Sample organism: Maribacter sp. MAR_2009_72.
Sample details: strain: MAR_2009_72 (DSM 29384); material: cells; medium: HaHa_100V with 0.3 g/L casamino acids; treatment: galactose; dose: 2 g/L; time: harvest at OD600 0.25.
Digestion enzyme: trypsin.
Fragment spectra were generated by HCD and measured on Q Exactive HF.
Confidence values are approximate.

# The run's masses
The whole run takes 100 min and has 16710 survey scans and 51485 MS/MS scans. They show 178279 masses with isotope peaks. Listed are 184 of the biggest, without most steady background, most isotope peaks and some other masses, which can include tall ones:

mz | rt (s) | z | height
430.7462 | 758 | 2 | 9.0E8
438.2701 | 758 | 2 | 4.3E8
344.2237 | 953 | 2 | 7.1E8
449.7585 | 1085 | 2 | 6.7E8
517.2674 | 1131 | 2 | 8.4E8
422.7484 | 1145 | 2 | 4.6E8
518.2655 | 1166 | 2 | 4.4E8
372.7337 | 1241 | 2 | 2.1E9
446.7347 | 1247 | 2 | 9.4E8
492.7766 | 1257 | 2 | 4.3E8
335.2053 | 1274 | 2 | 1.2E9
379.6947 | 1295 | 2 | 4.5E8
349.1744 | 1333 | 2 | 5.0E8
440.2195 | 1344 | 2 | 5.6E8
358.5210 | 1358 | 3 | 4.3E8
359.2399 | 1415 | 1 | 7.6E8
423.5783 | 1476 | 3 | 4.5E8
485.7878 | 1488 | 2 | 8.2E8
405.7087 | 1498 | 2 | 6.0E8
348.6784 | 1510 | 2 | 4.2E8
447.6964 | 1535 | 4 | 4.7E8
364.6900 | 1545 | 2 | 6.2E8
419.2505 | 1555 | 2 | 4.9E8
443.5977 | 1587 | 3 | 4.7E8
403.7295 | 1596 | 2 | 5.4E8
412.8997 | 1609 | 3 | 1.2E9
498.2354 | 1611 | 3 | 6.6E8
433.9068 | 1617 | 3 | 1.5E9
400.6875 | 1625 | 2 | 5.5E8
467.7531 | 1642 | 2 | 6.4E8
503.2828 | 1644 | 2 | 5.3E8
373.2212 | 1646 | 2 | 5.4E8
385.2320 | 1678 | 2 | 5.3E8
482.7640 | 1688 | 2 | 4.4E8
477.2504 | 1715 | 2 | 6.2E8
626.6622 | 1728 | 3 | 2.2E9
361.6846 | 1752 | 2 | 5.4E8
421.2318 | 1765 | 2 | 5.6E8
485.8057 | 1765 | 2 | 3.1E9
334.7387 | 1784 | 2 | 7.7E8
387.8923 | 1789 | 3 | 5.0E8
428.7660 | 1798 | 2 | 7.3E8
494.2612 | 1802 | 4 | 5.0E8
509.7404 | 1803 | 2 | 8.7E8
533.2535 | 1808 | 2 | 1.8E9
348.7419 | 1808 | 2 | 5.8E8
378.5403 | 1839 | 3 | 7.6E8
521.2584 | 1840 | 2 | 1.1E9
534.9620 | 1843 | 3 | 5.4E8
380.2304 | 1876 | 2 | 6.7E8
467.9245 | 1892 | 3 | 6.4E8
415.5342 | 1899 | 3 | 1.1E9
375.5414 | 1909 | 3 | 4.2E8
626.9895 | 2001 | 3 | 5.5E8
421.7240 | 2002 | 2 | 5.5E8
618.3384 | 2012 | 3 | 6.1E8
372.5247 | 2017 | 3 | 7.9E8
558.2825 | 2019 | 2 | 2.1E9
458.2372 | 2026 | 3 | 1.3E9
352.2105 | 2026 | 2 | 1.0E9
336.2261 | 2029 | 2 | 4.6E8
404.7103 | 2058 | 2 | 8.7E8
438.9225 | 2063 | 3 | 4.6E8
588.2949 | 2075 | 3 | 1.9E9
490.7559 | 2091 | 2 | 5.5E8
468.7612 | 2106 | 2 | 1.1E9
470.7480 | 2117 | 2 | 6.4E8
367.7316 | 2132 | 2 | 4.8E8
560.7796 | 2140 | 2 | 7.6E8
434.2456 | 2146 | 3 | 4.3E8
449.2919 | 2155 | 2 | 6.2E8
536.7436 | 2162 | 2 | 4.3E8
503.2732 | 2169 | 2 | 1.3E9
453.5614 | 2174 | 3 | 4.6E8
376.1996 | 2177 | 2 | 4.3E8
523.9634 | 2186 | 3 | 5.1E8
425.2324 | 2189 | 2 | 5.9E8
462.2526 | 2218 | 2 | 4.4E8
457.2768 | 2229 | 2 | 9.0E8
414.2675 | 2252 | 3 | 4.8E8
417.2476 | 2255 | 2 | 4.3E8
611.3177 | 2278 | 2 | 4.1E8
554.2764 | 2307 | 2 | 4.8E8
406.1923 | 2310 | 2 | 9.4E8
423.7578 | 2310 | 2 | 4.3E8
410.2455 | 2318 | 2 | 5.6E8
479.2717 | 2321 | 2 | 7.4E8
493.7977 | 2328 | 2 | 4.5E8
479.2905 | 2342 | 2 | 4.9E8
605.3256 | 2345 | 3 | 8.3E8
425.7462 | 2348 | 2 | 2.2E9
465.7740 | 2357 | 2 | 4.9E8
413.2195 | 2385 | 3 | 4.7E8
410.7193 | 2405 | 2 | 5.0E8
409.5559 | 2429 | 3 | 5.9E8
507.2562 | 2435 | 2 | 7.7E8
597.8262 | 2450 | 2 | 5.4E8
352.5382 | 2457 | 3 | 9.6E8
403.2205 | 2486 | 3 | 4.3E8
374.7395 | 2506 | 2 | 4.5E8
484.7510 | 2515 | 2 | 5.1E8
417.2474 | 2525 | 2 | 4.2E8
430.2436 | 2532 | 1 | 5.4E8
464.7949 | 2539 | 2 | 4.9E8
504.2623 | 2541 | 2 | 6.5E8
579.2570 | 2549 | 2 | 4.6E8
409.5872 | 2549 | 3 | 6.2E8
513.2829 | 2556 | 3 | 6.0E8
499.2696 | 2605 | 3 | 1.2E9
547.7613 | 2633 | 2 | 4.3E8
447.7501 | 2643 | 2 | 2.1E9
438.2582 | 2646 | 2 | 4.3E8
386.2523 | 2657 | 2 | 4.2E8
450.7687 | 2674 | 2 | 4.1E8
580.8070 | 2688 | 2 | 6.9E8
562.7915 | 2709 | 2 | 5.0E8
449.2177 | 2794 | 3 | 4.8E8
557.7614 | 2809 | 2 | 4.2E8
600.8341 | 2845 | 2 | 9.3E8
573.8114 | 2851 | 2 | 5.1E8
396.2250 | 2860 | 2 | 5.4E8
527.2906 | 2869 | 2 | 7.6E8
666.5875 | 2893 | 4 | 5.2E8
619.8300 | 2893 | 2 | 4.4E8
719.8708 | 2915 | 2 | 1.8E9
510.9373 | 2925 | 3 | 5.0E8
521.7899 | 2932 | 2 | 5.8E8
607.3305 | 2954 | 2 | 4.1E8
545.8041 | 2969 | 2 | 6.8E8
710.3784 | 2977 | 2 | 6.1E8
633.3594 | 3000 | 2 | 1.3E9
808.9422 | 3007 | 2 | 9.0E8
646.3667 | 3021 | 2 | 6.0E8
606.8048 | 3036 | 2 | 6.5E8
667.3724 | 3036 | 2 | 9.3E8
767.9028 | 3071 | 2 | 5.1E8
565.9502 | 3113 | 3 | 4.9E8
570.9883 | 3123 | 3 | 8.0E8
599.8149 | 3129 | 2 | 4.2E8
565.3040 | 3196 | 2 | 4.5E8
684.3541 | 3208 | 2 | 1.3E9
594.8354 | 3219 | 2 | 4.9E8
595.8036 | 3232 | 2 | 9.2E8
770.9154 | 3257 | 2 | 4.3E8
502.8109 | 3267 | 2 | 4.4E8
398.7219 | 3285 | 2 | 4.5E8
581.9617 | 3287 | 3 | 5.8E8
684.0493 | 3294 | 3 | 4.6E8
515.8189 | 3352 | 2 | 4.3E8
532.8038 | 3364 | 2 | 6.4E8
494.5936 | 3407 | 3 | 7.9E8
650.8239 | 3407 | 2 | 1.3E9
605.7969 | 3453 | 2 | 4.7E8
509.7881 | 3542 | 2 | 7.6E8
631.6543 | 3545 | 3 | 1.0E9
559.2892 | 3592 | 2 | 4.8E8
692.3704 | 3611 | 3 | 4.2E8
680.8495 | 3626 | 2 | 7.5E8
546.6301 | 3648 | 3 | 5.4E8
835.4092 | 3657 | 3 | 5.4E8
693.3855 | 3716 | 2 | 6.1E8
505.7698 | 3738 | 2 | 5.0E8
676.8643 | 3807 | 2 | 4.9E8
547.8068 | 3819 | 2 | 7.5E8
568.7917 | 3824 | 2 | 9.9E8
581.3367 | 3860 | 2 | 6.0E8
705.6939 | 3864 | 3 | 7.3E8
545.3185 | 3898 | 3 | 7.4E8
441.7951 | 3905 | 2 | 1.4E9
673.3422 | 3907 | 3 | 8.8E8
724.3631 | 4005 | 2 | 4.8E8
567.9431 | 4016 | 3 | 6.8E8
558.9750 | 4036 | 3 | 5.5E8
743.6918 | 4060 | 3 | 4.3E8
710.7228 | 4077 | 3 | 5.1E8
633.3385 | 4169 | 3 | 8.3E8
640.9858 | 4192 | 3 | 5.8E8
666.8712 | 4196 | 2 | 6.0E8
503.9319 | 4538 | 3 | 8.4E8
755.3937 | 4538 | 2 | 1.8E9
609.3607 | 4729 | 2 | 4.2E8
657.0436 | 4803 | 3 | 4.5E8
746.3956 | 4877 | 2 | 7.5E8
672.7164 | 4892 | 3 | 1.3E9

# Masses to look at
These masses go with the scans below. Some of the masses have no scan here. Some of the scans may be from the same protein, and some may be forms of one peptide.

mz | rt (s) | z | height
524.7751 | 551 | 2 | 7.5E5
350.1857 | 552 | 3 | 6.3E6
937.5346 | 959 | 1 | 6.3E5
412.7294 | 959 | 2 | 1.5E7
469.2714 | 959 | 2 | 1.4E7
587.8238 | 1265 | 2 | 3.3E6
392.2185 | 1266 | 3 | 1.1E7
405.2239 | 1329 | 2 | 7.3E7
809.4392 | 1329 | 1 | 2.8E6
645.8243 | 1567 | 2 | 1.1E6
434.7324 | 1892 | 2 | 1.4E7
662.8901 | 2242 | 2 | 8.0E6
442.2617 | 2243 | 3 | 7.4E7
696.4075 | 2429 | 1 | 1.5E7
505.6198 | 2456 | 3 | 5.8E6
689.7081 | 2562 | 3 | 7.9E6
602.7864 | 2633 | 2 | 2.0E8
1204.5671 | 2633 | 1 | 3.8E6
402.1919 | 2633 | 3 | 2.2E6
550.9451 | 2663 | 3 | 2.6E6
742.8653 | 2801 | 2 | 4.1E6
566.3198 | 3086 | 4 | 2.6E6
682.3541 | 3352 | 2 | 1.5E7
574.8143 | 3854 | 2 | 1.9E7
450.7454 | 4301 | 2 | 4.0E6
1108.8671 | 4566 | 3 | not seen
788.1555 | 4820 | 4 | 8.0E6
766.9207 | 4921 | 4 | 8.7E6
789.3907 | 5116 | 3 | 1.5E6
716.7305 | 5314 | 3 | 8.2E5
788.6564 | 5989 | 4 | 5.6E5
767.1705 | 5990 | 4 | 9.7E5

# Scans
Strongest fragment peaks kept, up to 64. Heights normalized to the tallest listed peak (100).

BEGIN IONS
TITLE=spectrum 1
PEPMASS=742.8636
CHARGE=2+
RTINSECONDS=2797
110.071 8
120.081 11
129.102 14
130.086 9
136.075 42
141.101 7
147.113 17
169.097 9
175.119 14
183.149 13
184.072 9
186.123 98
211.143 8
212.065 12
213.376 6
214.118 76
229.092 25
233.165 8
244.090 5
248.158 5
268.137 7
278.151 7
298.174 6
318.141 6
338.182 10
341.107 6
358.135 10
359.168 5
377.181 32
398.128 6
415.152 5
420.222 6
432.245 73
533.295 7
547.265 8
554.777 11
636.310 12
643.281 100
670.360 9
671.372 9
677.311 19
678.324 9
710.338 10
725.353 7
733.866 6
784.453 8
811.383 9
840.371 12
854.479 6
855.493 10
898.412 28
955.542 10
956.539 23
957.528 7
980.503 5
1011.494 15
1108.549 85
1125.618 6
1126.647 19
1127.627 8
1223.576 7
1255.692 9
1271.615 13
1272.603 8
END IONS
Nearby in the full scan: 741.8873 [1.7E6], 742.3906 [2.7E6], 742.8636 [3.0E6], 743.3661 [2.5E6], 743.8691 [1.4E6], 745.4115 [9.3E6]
Annotated peaks: y1+ +K 147.113, y2+ +T 248.158, y4+ +PS 432.245, y5+ +D 547.265, y6+ +Y 710.338, y7+ +T 811.383, y8+ +S 898.412, y9+ +L 1011.494, y10+ +P 1108.549, y10++ 554.777, y11+ +Y 1271.615, y11++ 636.310, b2+ +NV 214.118, b3+ +Y 377.181, y1-H2O+ 129.102, y1-NH3+ 130.086, b3-H2O+ 359.168, a2+ 186.123, prec-H2O++ 733.866, PL-CO internal 183.149, PL internal 211.143, PLS internal 298.174, PLSTYD internal 677.311, imm Y 136.075
Candidate sequences:
1) NVYPLSTYDPSTK [very strong, 99%]

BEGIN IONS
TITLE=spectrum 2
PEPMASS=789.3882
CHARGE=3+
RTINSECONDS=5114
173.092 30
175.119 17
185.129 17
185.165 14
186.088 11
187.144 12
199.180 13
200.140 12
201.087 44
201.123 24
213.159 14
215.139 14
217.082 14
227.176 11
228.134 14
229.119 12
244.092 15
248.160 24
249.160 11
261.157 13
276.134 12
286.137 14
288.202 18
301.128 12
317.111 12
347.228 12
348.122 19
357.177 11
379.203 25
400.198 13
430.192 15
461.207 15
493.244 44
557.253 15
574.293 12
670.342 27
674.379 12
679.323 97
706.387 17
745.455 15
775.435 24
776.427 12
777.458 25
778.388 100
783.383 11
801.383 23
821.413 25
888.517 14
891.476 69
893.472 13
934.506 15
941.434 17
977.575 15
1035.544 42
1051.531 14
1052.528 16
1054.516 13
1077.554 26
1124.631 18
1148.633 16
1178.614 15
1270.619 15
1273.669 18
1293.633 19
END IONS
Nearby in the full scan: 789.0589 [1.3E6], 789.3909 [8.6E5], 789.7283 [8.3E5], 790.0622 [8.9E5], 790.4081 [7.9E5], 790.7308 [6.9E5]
Annotated peaks: y2+ +TK 248.160, y3+ +M 379.203, y4+ +N 493.244, y5+ +W 679.323, y6+ +V 778.388, y7+ +L 891.476, y8+ +W 1077.554, y10+ +DT 1293.633, b2+ +AE 201.087, b6+ 557.253, b7+ +L 670.342, b8+ +M 801.383, b10-H2O+ 941.434, b11-H2O+ 1054.516, a2+ 173.092, prec-NH3+++ 783.383, LV-CO internal 185.165, TI-CO internal 187.144, LL-CO internal 199.180, DL-CO internal 201.123, LV internal 213.159, TI internal 215.139, DT internal 217.082, LL internal 227.176, DL internal 229.119, AGD internal 244.092, GDL internal 286.137, WN internal 301.128, AGDL internal 357.177, VWN internal 400.198
Candidate sequences:
1) AEAGDLLMGTIDTWLVWNMTK at M+1 [very strong, 99%]

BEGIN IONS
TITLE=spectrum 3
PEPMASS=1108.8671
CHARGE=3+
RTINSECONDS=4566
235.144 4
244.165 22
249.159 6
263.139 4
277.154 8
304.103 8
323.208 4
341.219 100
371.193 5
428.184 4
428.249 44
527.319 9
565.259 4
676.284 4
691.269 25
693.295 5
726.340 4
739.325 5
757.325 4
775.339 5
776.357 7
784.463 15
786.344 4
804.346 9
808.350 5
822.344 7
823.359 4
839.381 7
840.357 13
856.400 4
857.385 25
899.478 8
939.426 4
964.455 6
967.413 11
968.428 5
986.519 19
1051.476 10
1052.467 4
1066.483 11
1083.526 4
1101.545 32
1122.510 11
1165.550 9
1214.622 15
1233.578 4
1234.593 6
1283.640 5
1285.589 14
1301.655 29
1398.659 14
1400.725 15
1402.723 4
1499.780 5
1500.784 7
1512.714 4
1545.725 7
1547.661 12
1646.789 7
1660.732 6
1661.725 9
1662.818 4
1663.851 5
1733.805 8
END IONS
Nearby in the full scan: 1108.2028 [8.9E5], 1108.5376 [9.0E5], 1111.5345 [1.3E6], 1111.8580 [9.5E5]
Annotated peaks: y2+ +PK 244.165, y3+ +P 341.219, y4+ +S 428.249, y5+ +V 527.319, y8+ +GTV 784.463, y9+ +D 899.478, y10+ +S 986.519, y11+ +D 1101.545, y12+ +L 1214.622, y13+ +S 1301.655, y14+ +V 1400.725, y15+ +V 1499.780, b2+ +LY 277.154, b6+ 726.340, b7+ +M 857.385, b15+ 1547.661, b16+ +I 1660.732, y3-H2O+ 323.208, y11-H2O+ 1083.526, y13-H2O+ 1283.640, b7-H2O+ 839.381, b7-NH3+ 840.357, a2+ 249.159, YV-CO internal 235.144, YV internal 263.139, y15+ isotope 1500.784, b16+ isotope 1661.725
Candidate sequences:
1) LYFTSNMPGGYGGSDIYVVSLDSDGTVVSPPK at M+2 [very strong, 99%]

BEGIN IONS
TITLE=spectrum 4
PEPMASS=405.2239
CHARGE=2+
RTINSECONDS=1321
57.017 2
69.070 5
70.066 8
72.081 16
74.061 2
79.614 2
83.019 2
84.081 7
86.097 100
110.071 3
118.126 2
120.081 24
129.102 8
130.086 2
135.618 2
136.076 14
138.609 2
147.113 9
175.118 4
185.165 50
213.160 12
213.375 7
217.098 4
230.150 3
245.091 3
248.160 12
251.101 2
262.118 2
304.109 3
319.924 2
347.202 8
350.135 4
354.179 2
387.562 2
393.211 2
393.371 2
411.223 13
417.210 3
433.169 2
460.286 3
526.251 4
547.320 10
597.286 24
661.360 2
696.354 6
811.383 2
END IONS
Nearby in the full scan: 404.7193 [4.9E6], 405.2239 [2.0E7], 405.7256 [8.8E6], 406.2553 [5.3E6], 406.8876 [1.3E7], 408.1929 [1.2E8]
Annotated peaks: y1+ +K 147.113, y2+ +T 248.160, y3+ +Y 411.223, y4+ +D 526.251, y5+ +A 597.286, y6+ +V 696.354, b2+ +IV 213.160, y1-H2O+ 129.102, y1-NH3+ 130.086, y2-H2O+ 230.150, y3-H2O+ 393.211, a2+ 185.165, ADY internal 350.135, imm V 72.081, imm T 74.061, imm K-NH3 84.081, imm L/I 86.097, imm Y 136.076
Candidate sequences:
1) IVADYTK [very strong, 99%]
From: DUF3078 domain-containing protein (SAMN05192545_3275, A0ABY0UWJ6, Maribacter dokdonensis)

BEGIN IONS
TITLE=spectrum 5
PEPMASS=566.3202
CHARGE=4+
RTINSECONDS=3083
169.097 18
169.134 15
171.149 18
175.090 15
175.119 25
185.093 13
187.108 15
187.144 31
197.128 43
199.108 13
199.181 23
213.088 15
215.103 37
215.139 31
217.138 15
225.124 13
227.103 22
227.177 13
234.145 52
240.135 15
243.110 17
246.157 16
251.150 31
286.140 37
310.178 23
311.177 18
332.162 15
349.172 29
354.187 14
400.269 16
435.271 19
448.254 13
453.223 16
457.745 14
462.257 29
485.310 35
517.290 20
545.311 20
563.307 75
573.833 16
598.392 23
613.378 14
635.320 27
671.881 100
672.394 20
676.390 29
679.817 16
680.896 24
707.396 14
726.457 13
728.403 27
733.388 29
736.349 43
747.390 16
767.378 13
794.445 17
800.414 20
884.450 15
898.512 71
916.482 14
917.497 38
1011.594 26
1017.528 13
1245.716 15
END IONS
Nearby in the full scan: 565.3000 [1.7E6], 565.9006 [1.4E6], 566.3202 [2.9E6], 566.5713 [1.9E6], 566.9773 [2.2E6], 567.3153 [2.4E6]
Annotated peaks: y2+ +SK 234.145, y3+ +D 349.172, y3++ 175.090, y4+ +I 462.257, y5+ +T 563.307, y6+ +I 676.390, b9++ 517.290, b10++ +L 573.833, b12++ +LT 680.896, a2+ 171.149
Candidate sequences:
1) VVKETIEPHLLTPEITIDSK [strong, 90%]
Probable co-eluting peptide: VDAAPSFLGIDNVPRK (3+, m/z 566.98): b2+ 215.103, b3+ 286.140, y3+ 400.269, y5+ 613.378, y6+ 728.403, y8+ 898.512, y9+ 1011.594

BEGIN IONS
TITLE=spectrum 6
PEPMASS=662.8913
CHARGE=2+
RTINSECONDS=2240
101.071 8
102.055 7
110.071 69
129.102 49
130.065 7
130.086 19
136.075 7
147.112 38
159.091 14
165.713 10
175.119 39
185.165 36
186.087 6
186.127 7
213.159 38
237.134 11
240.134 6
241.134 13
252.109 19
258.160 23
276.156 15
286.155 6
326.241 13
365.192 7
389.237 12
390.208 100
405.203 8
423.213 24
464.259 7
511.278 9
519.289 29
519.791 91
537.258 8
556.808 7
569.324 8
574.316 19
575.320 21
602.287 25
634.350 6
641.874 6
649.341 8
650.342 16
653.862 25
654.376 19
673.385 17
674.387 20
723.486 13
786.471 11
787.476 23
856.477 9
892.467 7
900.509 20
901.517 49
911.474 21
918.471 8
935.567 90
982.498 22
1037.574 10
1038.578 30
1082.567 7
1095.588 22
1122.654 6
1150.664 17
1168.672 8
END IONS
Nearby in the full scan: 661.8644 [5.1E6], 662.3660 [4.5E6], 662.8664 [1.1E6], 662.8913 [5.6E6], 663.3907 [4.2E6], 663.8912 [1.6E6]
Annotated peaks: y1+ +R 175.119, y3+ +SQ 390.208, y5+ +PD 602.287, y10++ 556.808, b2+ +IV 213.159, b3+ +L 326.241, b7+ 723.486, b9+ +PD 935.567, b11+ +SQ 1150.664, y2-NH3+ 286.155, y8-NH3+ 911.474, y9-NH3+ 982.498, y10-NH3+ 1095.588, a2+ 185.165, a11+ 1122.654, prec-NH3++ 654.376, imm Q 101.071
Candidate sequences:
1) IVLAGLRPDSQR [strong, 90%]
Probable co-eluting peptide: WVHNIVGQIEK (2+, m/z 661.86): y1+ 147.112, y2+ 276.156, y3+ 389.237, b3+ 423.213, b4+ 537.258, y5+ 574.316, b5+ 650.342, y6+ 673.385, y7+ 786.471, y8+ 900.509, y9+ 1037.574

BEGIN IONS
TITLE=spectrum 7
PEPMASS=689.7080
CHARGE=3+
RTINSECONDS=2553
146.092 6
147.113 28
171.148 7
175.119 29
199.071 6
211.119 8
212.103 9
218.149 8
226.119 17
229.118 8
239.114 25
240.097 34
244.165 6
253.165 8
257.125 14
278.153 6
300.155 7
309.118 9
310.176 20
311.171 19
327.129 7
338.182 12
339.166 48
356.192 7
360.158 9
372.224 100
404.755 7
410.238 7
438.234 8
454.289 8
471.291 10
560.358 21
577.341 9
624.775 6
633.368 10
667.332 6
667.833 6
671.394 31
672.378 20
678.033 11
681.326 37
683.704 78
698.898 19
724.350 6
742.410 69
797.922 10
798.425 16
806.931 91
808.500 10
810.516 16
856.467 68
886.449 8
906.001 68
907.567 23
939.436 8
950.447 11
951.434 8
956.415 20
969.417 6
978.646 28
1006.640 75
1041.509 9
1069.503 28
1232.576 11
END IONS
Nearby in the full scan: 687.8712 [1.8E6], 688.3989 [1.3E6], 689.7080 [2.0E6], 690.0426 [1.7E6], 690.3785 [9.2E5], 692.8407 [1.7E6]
Annotated peaks: y1+ +R 175.119, y7+ 810.516, y11++ 633.368, y12++ +M 698.898, y13++ +S 742.410, y14++ +E 806.931, y15++ +V 856.467, y16++ +V 906.001, b2+ +QQ 257.125, b3+ +V 356.192, y14-H2O++ 797.922, y14-NH3++ 798.425, b2-H2O+ 239.114, b2-NH3+ 240.097, b3-H2O+ 338.182, b3-NH3+ 339.166, b4-NH3+ 438.234, prec-H2O+++ 683.704, PQ internal 226.119, VE internal 229.118, PQAL internal 410.238
Candidate sequences:
1) QQVVESMNANRPQALIIR [strong, 90%]

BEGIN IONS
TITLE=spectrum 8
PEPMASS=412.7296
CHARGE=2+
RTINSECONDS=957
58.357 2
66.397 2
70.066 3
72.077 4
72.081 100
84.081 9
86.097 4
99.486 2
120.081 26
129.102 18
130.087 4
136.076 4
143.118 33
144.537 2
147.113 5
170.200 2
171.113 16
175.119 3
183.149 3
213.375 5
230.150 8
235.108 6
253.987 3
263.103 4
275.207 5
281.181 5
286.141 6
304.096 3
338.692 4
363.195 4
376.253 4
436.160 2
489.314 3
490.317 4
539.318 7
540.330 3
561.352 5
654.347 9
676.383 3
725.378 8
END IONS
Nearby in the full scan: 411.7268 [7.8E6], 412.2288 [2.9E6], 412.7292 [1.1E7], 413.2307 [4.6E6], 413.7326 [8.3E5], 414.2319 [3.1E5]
Annotated peaks: y1+ +K 147.113, y2+ +K 275.207, y3+ +T 376.253, y4+ +Y 539.318, y5+ +D 654.347, y6+ +A 725.378, y6++ 363.195, b2+ +VA 171.113, b3+ +D 286.141, y1-H2O+ 129.102, y1-NH3+ 130.087, a2+ 143.118, TK internal 230.150, imm V 72.081, imm K-NH3 84.081, imm Y 136.076
Candidate sequences:
1) VADYTKK [very strong, 99%]
From: DUF3078 domain-containing protein (SAMN05192545_3275, A0ABY0UWJ6, Maribacter dokdonensis)

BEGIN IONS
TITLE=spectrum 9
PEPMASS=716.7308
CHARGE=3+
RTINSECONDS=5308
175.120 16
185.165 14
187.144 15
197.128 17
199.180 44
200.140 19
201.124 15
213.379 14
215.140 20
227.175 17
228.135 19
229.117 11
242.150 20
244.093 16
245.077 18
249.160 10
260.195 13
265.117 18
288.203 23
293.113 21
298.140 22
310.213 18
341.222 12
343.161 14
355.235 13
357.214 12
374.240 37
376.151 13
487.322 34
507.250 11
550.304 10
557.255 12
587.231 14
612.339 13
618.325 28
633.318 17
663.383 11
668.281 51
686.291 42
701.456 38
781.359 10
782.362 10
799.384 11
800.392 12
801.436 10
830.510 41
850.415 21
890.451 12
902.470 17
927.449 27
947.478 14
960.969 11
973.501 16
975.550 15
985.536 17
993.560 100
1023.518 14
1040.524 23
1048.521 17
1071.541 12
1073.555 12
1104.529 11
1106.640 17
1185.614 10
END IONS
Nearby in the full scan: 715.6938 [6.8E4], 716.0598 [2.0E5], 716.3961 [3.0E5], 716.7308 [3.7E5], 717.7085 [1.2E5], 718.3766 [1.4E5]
Annotated peaks: y2+ +IK 260.195, y3+ +N 374.240, y4+ +L 487.322, y6+ +TL 701.456, y8+ +YE 993.560, y9+ +I 1106.640, b2+ +ED 245.077, b5+ +VEN 587.231, b6+ +V 686.291, b7+ +I 799.384, b8+ +Q 927.449, b9+ +L 1040.524, y3-NH3+ 357.214, y8-H2O+ 975.550, b6-H2O+ 668.281, b7-NH3+ 782.362, TL-CO internal 187.144, TL-H2O internal 197.128, LI-CO internal 199.180, LN-CO internal 200.140, VE-CO internal 201.124, TL internal 215.140, LI internal 227.175, LN internal 228.135, VE internal 229.117, IQ internal 242.150, EN internal 244.093, YE-CO internal 265.117, YE internal 293.113, VEN internal 343.161, IQL internal 355.235, b7+ isotope 800.392
Candidate sequences:
1) EDVENVIQLIYETLLNIK at M+2 [very strong, 99%]

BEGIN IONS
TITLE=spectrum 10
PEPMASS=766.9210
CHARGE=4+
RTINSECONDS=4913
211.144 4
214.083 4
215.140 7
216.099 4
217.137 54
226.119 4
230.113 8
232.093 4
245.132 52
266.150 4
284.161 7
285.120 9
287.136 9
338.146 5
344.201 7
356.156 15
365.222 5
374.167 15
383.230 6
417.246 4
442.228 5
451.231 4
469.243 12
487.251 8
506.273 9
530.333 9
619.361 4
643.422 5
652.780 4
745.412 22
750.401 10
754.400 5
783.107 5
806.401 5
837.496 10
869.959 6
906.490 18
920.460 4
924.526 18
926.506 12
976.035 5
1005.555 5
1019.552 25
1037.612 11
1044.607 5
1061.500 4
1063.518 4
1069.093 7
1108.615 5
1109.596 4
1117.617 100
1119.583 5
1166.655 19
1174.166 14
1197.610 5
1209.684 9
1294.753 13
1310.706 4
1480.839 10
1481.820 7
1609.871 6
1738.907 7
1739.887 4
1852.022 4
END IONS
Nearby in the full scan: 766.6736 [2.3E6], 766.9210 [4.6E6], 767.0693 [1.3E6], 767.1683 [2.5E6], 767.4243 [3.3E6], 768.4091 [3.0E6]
Annotated peaks: y3+ +LER 417.246, y4+ +L 530.333, y5+ +I 643.422, y7+ +GH 837.496, y8+ +S 924.526, y9+ +I 1037.612, y10+ +E 1166.655, y11+ +K 1294.753, y12+ +W 1480.839, y13+ +E 1609.871, y14+ +E 1738.907, y14++ 869.959, y15+ +L 1852.022, y15++ 926.506, y16++ +V 976.035, y17++ +S 1019.552, y18++ +V 1069.093, y19++ +P 1117.617, y19+++ 745.412, y20++ +L 1174.166, y20+++ 783.107, y21++ +A 1209.684, b2+ +LM 245.132, b3+ +V 344.201, y2-NH3+ 287.136, y19-H2O++ 1108.615, a2+ 217.137, LP internal 211.144, SGS-H2O internal 214.083, GSA internal 216.099, SAA internal 230.113, SGS internal 232.093, PVS-H2O internal 266.150, PVS internal 284.161, PVSV internal 383.230
Candidate sequences:
1) LMVSGSAALPVSVLEEWKEISGHILLER at M+1 [very strong, 99%]

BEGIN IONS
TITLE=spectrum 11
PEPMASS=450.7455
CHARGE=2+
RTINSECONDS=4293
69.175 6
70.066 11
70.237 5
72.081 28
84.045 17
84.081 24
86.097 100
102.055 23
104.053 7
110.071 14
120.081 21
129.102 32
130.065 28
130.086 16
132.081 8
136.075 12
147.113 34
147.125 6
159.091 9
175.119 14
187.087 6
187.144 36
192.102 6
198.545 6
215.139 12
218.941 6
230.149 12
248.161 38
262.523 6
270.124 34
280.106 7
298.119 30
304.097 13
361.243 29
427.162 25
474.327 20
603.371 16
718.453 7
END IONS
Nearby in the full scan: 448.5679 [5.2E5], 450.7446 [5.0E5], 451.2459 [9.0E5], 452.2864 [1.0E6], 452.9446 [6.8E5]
Annotated peaks: y1+ +K 147.113, y2+ +T 248.161, y3+ +L 361.243, y4+ +L 474.327, y5+ +E 603.371, b2+ +[-17.0265]-QW 298.119, b3+ +E 427.162, y1-H2O+ 129.102, y1-NH3+ 130.086, y2-H2O+ 230.149, b2-H2O+ 280.106, a1+ 84.045, a2+ 270.124, LT-CO internal 187.144, LT internal 215.139, imm K-NH3 84.081, imm L/I 86.097, imm E 102.055, imm W 159.091
Candidate sequences:
1) [-17.0265]-QWELLTK [very strong, 99%]

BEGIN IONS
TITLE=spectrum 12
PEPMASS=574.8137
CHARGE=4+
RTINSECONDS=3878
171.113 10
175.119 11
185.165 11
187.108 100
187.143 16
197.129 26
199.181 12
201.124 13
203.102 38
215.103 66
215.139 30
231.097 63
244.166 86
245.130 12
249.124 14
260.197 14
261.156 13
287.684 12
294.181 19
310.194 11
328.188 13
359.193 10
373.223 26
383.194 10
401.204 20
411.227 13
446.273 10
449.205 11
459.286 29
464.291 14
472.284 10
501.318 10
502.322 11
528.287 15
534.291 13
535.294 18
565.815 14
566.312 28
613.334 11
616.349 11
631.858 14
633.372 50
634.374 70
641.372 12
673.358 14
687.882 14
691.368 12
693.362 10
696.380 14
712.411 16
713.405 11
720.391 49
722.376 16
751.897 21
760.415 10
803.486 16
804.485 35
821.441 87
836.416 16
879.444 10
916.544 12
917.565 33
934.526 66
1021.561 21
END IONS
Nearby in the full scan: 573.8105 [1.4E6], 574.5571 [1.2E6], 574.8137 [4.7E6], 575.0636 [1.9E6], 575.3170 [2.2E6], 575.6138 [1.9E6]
Annotated peaks: y2+ +FK 294.181, y4+ +GL 464.291, y6+ +ND 693.362, y7+ +K 821.441, y7++ 411.227, y8+ +I 934.526, y9+ +S 1021.561, y11++ +IQ 631.858, y12++ +E 696.380, y13++ +Q 760.415, b4+ 534.291, y4-H2O+ 446.273, y10-H2O++ 566.312, y13-NH3++ 751.897, b4+ isotope 535.294
Candidate sequences:
1) IKEYLEQEIQSIKNDGLFK at M+1 [very strong, 99%]

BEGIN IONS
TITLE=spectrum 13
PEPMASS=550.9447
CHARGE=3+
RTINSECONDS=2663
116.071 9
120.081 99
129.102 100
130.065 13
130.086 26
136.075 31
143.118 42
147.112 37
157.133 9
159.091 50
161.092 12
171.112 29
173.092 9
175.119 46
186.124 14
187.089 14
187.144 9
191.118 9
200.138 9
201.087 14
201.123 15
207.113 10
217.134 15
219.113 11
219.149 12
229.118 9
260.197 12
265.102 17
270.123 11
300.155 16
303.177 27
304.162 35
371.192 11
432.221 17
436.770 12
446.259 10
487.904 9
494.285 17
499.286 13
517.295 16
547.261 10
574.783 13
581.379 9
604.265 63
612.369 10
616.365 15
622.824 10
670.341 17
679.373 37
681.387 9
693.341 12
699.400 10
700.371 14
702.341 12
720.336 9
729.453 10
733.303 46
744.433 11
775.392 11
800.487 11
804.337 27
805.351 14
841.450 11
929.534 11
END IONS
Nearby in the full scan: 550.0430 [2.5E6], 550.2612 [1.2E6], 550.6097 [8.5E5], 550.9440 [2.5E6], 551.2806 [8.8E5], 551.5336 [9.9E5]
Annotated peaks: y1+ +R 175.119, y2+ +Q 303.177, y3+ +E 432.221, y5+ +GD 604.265, y6+ +E 733.303, y7+ +A 804.337, b2+ +GK 186.124, b5+ +EAI 499.286, b6+ +I 612.369, b7+ +S 699.400, b7-H2O+ 681.387, imm F 120.081
Candidate sequences:
1) GKEAIISFAEGDEQR at M+1 [very strong, 99%]

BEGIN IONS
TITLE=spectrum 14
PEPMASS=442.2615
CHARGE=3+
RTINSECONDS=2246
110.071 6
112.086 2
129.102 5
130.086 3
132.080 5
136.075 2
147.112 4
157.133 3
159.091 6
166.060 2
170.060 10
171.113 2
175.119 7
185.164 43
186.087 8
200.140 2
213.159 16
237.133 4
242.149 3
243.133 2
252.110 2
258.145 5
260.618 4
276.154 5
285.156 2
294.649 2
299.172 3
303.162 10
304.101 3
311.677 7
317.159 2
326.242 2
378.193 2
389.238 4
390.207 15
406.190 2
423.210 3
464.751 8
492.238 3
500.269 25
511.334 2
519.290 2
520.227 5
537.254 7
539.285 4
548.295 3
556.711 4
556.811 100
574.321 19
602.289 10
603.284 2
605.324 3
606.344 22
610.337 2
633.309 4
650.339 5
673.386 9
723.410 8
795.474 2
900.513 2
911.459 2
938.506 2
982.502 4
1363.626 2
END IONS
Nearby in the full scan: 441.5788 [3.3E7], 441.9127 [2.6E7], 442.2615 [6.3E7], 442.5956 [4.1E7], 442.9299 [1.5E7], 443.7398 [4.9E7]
The same neutral mass as scan 6, in a different charge state and at about the same time. Recurring here: that scan's b2+, b3+, y1+, y3+, y5+ and y10++.
Annotated peaks: y1+ +R 175.119, y3+ +SQ 390.207, y5+ +PD 602.289, y8++ +GLR 464.751, y9++ +A 500.269, y10++ +L 556.811, y11++ +V 606.344, b2+ +IV 213.159, b3+ +L 326.242, y8-NH3+ 911.459, y9-NH3+ 982.502, y10-NH3++ 548.295, a2+ 185.164, GL internal 171.113, LAG internal 242.149, imm R-NH3 112.086
Candidate sequences:
1) IVLAGLRPDSQR [very strong, 99%]
Probable co-eluting peptide: WVHNIVGQIEK (3+, m/z 441.58): y1+ 147.112, y2+ 276.154, y3+ 389.238, b3+ 423.210, b4+ 537.254, y5+ 574.321, b5+ 650.339, y6+ 673.386, y8+ 900.513

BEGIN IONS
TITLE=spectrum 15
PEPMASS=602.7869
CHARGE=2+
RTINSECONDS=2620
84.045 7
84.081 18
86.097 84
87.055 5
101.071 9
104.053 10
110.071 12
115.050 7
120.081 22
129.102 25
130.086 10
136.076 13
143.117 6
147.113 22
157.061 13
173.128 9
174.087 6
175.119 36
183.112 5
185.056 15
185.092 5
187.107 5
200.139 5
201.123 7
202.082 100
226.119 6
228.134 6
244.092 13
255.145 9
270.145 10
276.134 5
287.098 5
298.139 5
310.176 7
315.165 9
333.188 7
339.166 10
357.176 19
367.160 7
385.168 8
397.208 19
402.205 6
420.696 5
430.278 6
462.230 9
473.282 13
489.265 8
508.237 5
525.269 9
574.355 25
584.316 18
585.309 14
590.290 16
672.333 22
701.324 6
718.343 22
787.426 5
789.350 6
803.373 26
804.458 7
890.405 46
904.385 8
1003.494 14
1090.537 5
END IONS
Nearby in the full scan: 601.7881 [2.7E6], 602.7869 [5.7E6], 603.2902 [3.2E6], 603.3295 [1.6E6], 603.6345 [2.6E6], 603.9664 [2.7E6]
Annotated peaks: y1+ +K 147.113, y2+ +Y 310.176, y3+ +S 397.208, y4+ +Q 525.269, y5+ +F 672.333, y6+ +M 803.373, y7+ +S 890.405, y8+ +L 1003.494, b2+ +SN 202.082, b3+ +L 315.165, y1-H2O+ 129.102, y1-NH3+ 130.086, y4-NH3+ 508.237, b2-NH3+ 185.056, b3-NH3+ 298.139, b4-NH3+ 385.168, a2+ 174.087, LS-CO internal 173.128, LS-H2O internal 183.112, NL-CO internal 200.139, LS internal 201.123, NL internal 228.134, FQ internal 276.134, imm Q-NH3 84.045, imm K-NH3 84.081, imm L/I 86.097, imm N 87.055, imm Q 101.071, imm M 104.053, imm F 120.081, imm Y 136.076
Candidate sequences:
1) SNLSMFQSYK [very strong, 99%]
From: DUF3078 domain-containing protein (SAMN05192545_3275, A0ABY0UWJ6, Maribacter dokdonensis)

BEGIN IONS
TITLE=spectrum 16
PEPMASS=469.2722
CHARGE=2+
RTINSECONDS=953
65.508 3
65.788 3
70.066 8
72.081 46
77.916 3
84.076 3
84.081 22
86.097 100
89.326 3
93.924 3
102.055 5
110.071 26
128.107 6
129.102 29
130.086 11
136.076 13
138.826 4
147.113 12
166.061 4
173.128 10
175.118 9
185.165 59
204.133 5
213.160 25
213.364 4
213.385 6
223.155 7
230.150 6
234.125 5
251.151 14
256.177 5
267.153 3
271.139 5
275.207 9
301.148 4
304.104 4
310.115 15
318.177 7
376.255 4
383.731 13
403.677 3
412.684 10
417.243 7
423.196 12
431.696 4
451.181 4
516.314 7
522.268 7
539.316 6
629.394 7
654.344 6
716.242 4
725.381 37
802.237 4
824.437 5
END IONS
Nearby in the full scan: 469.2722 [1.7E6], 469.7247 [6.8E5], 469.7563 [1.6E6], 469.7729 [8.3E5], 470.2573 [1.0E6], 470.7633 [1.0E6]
Against scan 8, the neutral mass is about 113.09 Da heavier. The two peak together, so the shorter may have broken off the longer in the ion source. The peaks in common include scan 8's y1+, y2+, y3+, y4+, y5+ and y6+.
Annotated peaks: y1+ +K 147.113, y2+ +K 275.207, y3+ +T 376.255, y4+ +Y 539.316, y5+ +D 654.344, y6+ +A 725.381, b2+ +IV 213.160, y1-H2O+ 129.102, y1-NH3+ 130.086, a2+ 185.165, TK internal 230.150, ADYT internal 451.181, imm V 72.081, imm K-NH3 84.081, imm L/I 86.097, imm Y 136.076
Candidate sequences:
1) IVADYTKK [very strong, 99%]
From: DUF3078 domain-containing protein (SAMN05192545_3275, A0ABY0UWJ6, Maribacter dokdonensis)
Probable co-eluting peptide: DGHLVVNGK (2+, m/z 469.76): y2+ 204.133, b3+ 310.115, y3+ 318.177, y4+ 417.243, b4+ 423.196, y5+ 516.314, b5+ 522.268, y6+ 629.394

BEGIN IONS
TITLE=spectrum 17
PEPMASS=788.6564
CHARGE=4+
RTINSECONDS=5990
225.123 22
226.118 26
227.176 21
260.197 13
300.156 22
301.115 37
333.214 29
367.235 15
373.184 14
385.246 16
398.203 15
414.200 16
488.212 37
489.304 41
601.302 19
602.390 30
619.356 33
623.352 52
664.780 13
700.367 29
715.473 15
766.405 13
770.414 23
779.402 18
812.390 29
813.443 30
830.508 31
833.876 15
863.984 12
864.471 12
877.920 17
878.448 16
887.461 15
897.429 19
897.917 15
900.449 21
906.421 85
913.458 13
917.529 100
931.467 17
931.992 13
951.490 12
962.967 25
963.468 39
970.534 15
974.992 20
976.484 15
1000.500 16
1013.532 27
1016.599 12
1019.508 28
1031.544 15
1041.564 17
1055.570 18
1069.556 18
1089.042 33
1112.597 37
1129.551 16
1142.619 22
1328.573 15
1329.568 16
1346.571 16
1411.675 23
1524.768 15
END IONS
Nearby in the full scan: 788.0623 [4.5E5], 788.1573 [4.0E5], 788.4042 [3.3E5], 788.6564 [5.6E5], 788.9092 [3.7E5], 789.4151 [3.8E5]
Annotated peaks: y2+ +LK 260.197, y5+ +PHE 623.352, y6+ +F 770.414, y8+ +SI 970.534, y9+ +A 1041.564, y10+ +T 1142.619, y15++ 812.390, y16++ +M 877.920, y17++ +G 906.421, y18++ +L 962.967, y19++ +I 1019.508, b3+ +ELG 300.156, b8+ 900.449, b9+ +L 1013.532, b10+ +V 1112.597, y17-NH3++ 897.917, b2-H2O+ 225.123, PQF internal 373.184, PQFD internal 488.212, PQFDL internal 601.302, PQFDLV internal 700.367, y18++ isotope 963.468
Candidate sequences:
1) ELGLPQFDLVILGMGDDGHTASIFPHELK at M+2 [very strong, 99%]

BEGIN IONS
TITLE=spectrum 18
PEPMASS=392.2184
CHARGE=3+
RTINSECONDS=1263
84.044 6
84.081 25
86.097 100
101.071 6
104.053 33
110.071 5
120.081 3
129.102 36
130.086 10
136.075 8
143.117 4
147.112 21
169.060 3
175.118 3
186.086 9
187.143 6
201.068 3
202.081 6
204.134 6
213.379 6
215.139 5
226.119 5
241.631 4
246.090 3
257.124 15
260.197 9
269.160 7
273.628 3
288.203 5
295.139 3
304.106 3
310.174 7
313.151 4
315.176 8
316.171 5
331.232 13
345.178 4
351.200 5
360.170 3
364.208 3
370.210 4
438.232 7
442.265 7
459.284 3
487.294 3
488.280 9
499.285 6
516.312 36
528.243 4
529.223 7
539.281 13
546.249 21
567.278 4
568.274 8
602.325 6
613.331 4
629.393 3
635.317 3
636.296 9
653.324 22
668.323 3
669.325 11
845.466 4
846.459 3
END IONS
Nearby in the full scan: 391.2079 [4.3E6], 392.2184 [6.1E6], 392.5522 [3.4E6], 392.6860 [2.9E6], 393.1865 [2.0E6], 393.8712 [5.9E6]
Annotated peaks: y1+ +K 147.112, y2+ +L 260.197, y3+ +A 331.232, y4+ +Q 459.284, y5+ +G 516.312, y6+ +I 629.393, y8+ +TD 845.466, y9++ +K 487.294, b2+ +SN 202.081, b5+ +KTD 546.249, b5++ 273.628, y1-H2O+ 129.102, y1-NH3+ 130.086, y4-NH3+ 442.265, y5-NH3+ 499.285, y7-NH3++ 364.208, b3-NH3+ 313.151, b5-H2O+ 528.243, b5-NH3+ 529.223, GQ internal 186.086, GQA internal 257.124, KTD internal 345.178, IGQA internal 370.210, imm Q-NH3 84.044, imm K-NH3 84.081, imm L/I 86.097, imm Q 101.071
Candidate sequences:
1) SNKTDIGQALK [very strong, 99%]

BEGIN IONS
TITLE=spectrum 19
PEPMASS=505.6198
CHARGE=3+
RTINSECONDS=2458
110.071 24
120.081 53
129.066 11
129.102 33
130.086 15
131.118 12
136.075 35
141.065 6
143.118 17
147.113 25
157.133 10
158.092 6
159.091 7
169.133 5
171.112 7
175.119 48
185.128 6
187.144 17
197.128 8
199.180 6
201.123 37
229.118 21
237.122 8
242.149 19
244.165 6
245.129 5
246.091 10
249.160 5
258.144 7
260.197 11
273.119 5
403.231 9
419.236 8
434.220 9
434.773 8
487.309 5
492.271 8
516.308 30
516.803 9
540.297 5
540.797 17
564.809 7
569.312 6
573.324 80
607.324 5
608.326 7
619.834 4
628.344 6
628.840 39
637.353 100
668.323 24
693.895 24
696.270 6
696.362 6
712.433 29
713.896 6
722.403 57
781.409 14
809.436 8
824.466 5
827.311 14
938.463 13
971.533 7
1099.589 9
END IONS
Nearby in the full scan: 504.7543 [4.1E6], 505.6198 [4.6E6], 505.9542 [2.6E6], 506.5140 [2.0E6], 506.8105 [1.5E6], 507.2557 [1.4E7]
Annotated peaks: y1+ +R 175.119, y3+ +ID 403.231, y4+ +I 516.308, y6+ +PV 712.433, y7++ +R 434.773, y9++ +NY 573.324, y10++ +Q 637.353, y11++ +L 693.895, y12++ +G 722.403, b2+ +AG 129.066, b3+ +L 242.149, y1-NH3+ 158.092, y2-NH3+ 273.119, y9-NH3++ 564.809, y10-H2O++ 628.344, y10-NH3++ 628.840, y12-NH3++ 713.896, GL-CO internal 143.118, PV-CO internal 169.133, GL internal 171.112, PV internal 197.128, ID-CO internal 201.123, ID internal 229.118, imm Y 136.075
Candidate sequences:
1) AGLQNYRPVIIDR [very strong, 99%]

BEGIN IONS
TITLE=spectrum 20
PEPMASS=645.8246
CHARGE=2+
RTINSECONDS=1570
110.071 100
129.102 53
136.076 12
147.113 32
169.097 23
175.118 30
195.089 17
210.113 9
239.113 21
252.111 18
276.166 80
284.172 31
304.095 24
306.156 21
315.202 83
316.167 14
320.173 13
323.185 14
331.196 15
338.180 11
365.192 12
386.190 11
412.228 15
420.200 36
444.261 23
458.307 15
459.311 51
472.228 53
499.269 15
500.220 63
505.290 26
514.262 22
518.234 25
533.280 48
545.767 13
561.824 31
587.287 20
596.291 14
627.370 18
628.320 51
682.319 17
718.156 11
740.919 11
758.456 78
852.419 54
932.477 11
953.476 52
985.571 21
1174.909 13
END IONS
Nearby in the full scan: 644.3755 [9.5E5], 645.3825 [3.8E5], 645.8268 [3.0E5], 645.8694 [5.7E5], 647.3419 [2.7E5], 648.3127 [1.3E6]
Annotated peaks: nothing assigned
Candidate sequences: unknown

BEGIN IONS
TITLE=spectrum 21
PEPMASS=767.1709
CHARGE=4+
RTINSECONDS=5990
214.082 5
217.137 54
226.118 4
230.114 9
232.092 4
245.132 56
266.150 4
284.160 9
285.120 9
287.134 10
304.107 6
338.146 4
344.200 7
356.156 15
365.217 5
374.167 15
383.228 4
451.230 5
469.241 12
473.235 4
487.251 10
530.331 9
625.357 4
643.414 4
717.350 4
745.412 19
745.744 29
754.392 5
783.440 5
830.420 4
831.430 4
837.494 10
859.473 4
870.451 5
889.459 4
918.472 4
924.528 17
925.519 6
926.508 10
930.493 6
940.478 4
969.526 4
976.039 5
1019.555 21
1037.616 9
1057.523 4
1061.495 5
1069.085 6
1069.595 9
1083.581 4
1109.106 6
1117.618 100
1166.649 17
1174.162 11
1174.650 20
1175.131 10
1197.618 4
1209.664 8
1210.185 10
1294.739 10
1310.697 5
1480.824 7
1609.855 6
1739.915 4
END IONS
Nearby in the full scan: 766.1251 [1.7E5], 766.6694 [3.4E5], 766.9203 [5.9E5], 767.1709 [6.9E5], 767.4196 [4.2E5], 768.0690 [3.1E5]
Annotated peaks: y4+ 530.331, y5+ +I 643.414, y7+ +GH 837.494, y8+ +S 924.528, y9+ +I 1037.616, y10+ +E 1166.649, y11+ +K 1294.739, y12+ +W 1480.824, y13+ +E 1609.855, y15++ +LE 926.508, y16++ +V 976.039, y17++ +S 1019.555, y18++ +V 1069.085, y19++ +P 1117.618, y19+++ 745.412, y20++ +L 1174.162, y21++ +A 1209.664, y23+++ +SA 859.473, b2+ +LM 245.132, b3+ +V 344.200, b8+ 717.350, y2-NH3+ 287.134, y19-NH3++ 1109.106, a2+ 217.137, SGS-H2O internal 214.082, SAA internal 230.114, SGS internal 232.092, PVS-H2O internal 266.150, PVS internal 284.160, PVSV internal 383.228, PVSVLE internal 625.357, y19+++ isotope 745.744, y18++ isotope 1069.595
Candidate sequences:
1) LMVSGSAALPVSVLEEWKEISGHILLER at M+2 [very strong, 99%]

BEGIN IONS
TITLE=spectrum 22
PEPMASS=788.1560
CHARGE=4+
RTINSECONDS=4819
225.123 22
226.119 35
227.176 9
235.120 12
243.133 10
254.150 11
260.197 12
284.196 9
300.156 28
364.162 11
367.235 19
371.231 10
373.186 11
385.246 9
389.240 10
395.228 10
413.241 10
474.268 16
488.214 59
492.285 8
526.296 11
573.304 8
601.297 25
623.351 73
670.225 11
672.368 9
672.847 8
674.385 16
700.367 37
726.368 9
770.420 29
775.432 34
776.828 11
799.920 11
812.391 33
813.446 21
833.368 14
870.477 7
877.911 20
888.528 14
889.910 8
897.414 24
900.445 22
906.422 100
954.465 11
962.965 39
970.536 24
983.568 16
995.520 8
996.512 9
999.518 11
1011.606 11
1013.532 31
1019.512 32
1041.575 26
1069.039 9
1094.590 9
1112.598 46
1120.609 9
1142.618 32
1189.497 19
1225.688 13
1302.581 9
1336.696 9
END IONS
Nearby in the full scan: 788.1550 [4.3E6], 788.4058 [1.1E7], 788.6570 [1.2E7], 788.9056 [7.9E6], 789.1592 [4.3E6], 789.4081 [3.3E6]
Annotated peaks: y2+ +LK 260.197, y3+ +E 389.240, y4+ +H 526.296, y5+ +P 623.351, y6+ +F 770.420, y8+ +SI 970.536, y9+ +A 1041.575, y10+ +T 1142.618, y12+ +GH 1336.696, y13++ +D 726.368, y15++ +GD 812.391, y16++ +M 877.911, y17++ +G 906.422, y18++ +L 962.965, y19++ +I 1019.512, y20++ +V 1069.039, b2+ +EL 243.133, b3+ +G 300.156, b4+ +L 413.241, b8+ 900.445, b9+ +L 1013.532, b10+ +V 1112.598, b11+ +I 1225.688, y3-H2O+ 371.231, y17-H2O++ 897.414, b2-H2O+ 225.123, b4-H2O+ 395.228, b5-H2O+ 492.285, b9-H2O+ 995.520, b9-NH3+ 996.512, b10-H2O+ 1094.590, a4+ 385.246, PQ internal 226.119, IL internal 227.176, PH internal 235.120, LGL internal 284.196, PHE internal 364.162, PQF internal 373.186, PQFD internal 488.214, PQFDL internal 601.297, PQFDLV internal 700.367
Candidate sequences:
1) ELGLPQFDLVILGMGDDGHTASIFPHELK [very strong, 99%]

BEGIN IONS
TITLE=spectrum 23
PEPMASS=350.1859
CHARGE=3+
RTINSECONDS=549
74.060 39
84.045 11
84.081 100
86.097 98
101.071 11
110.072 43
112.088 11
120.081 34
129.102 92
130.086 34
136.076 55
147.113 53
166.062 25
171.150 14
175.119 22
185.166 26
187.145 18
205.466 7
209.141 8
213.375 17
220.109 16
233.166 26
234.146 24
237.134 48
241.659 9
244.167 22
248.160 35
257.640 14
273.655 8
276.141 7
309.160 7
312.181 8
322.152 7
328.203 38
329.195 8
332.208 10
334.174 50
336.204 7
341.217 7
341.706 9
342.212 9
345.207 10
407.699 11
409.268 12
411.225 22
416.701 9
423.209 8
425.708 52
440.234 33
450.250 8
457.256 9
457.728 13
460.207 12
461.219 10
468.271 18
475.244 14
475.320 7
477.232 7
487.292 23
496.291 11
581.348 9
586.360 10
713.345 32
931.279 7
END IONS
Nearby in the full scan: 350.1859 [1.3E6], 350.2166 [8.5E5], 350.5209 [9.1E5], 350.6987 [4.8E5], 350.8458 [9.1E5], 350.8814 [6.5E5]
Annotated peaks: y1+ +K 147.113, y1++ 74.060, y2+ +T 248.160, y3+ +Y 411.225, y7+ 713.345, y8++ +H 425.708, y9++ +V 475.244, b3+ +VVH 336.204, b5+ +GG 450.250, y1-H2O+ 129.102, y1-NH3+ 130.086, y8-H2O++ 416.701, a2+ 171.150, imm K-NH3 84.081, imm H 110.072, imm Y 136.076
Candidate sequences:
1) VVHGGSTYTK [very strong, 99%]

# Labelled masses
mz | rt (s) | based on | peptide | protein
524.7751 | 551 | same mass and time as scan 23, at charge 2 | VVHGGSTYTK | -
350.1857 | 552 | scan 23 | VVHGGSTYTK | -
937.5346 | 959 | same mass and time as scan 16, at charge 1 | IVADYTKK | DUF3078 domain-containing protein (A0ABY0UWJ6)
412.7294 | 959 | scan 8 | VADYTKK | DUF3078 domain-containing protein (A0ABY0UWJ6)
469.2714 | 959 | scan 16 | IVADYTKK | DUF3078 domain-containing protein (A0ABY0UWJ6)
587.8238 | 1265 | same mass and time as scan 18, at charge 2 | SNKTDIGQALK | -
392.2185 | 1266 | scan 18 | SNKTDIGQALK | -
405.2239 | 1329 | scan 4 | IVADYTK | DUF3078 domain-containing protein (A0ABY0UWJ6)
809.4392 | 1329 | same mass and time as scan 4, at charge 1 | IVADYTK | DUF3078 domain-containing protein (A0ABY0UWJ6)
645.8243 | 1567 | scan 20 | unlabelled | -
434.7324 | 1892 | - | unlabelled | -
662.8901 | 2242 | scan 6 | IVLAGLRPDSQR | -
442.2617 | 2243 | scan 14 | IVLAGLRPDSQR | -
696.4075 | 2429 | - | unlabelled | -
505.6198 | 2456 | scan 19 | AGLQNYRPVIIDR | -
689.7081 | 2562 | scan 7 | QQVVESMNANRPQALIIR | -
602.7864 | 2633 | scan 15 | SNLSMFQSYK | DUF3078 domain-containing protein (A0ABY0UWJ6)
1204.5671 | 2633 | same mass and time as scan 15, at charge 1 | SNLSMFQSYK | DUF3078 domain-containing protein (A0ABY0UWJ6)
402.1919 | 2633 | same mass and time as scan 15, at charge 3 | SNLSMFQSYK | DUF3078 domain-containing protein (A0ABY0UWJ6)
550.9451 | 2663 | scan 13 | GKEAIISFAEGDEQR at M+1 | -
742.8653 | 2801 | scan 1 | NVYPLSTYDPSTK | -
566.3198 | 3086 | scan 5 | VVKETIEPHLLTPEITIDSK | -
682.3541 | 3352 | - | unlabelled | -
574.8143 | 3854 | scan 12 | IKEYLEQEIQSIKNDGLFK at M+1 | -
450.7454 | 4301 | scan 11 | [-17.0265]-QWELLTK | -
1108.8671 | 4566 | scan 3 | LYFTSNMPGGYGGSDIYVVSLDSDGTVVSPPK at M+2 | -
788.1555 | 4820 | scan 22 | ELGLPQFDLVILGMGDDGHTASIFPHELK | -
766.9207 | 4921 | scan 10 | LMVSGSAALPVSVLEEWKEISGHILLER at M+1 | -
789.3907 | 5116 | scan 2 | AEAGDLLMGTIDTWLVWNMTK at M+1 | -
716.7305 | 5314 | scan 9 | EDVENVIQLIYETLLNIK at M+2 | -
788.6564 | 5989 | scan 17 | ELGLPQFDLVILGMGDDGHTASIFPHELK at M+2 | -
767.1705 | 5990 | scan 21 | LMVSGSAALPVSVLEEWKEISGHILLER at M+2 | -

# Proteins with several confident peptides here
- Scans 4, 8, 15 and 16: 4 peptides of DUF3078 domain-containing protein (SAMN05192545_3275, A0ABY0UWJ6, Maribacter dokdonensis). These scans cover residues 214-221 and 229-238 of its 306 residues.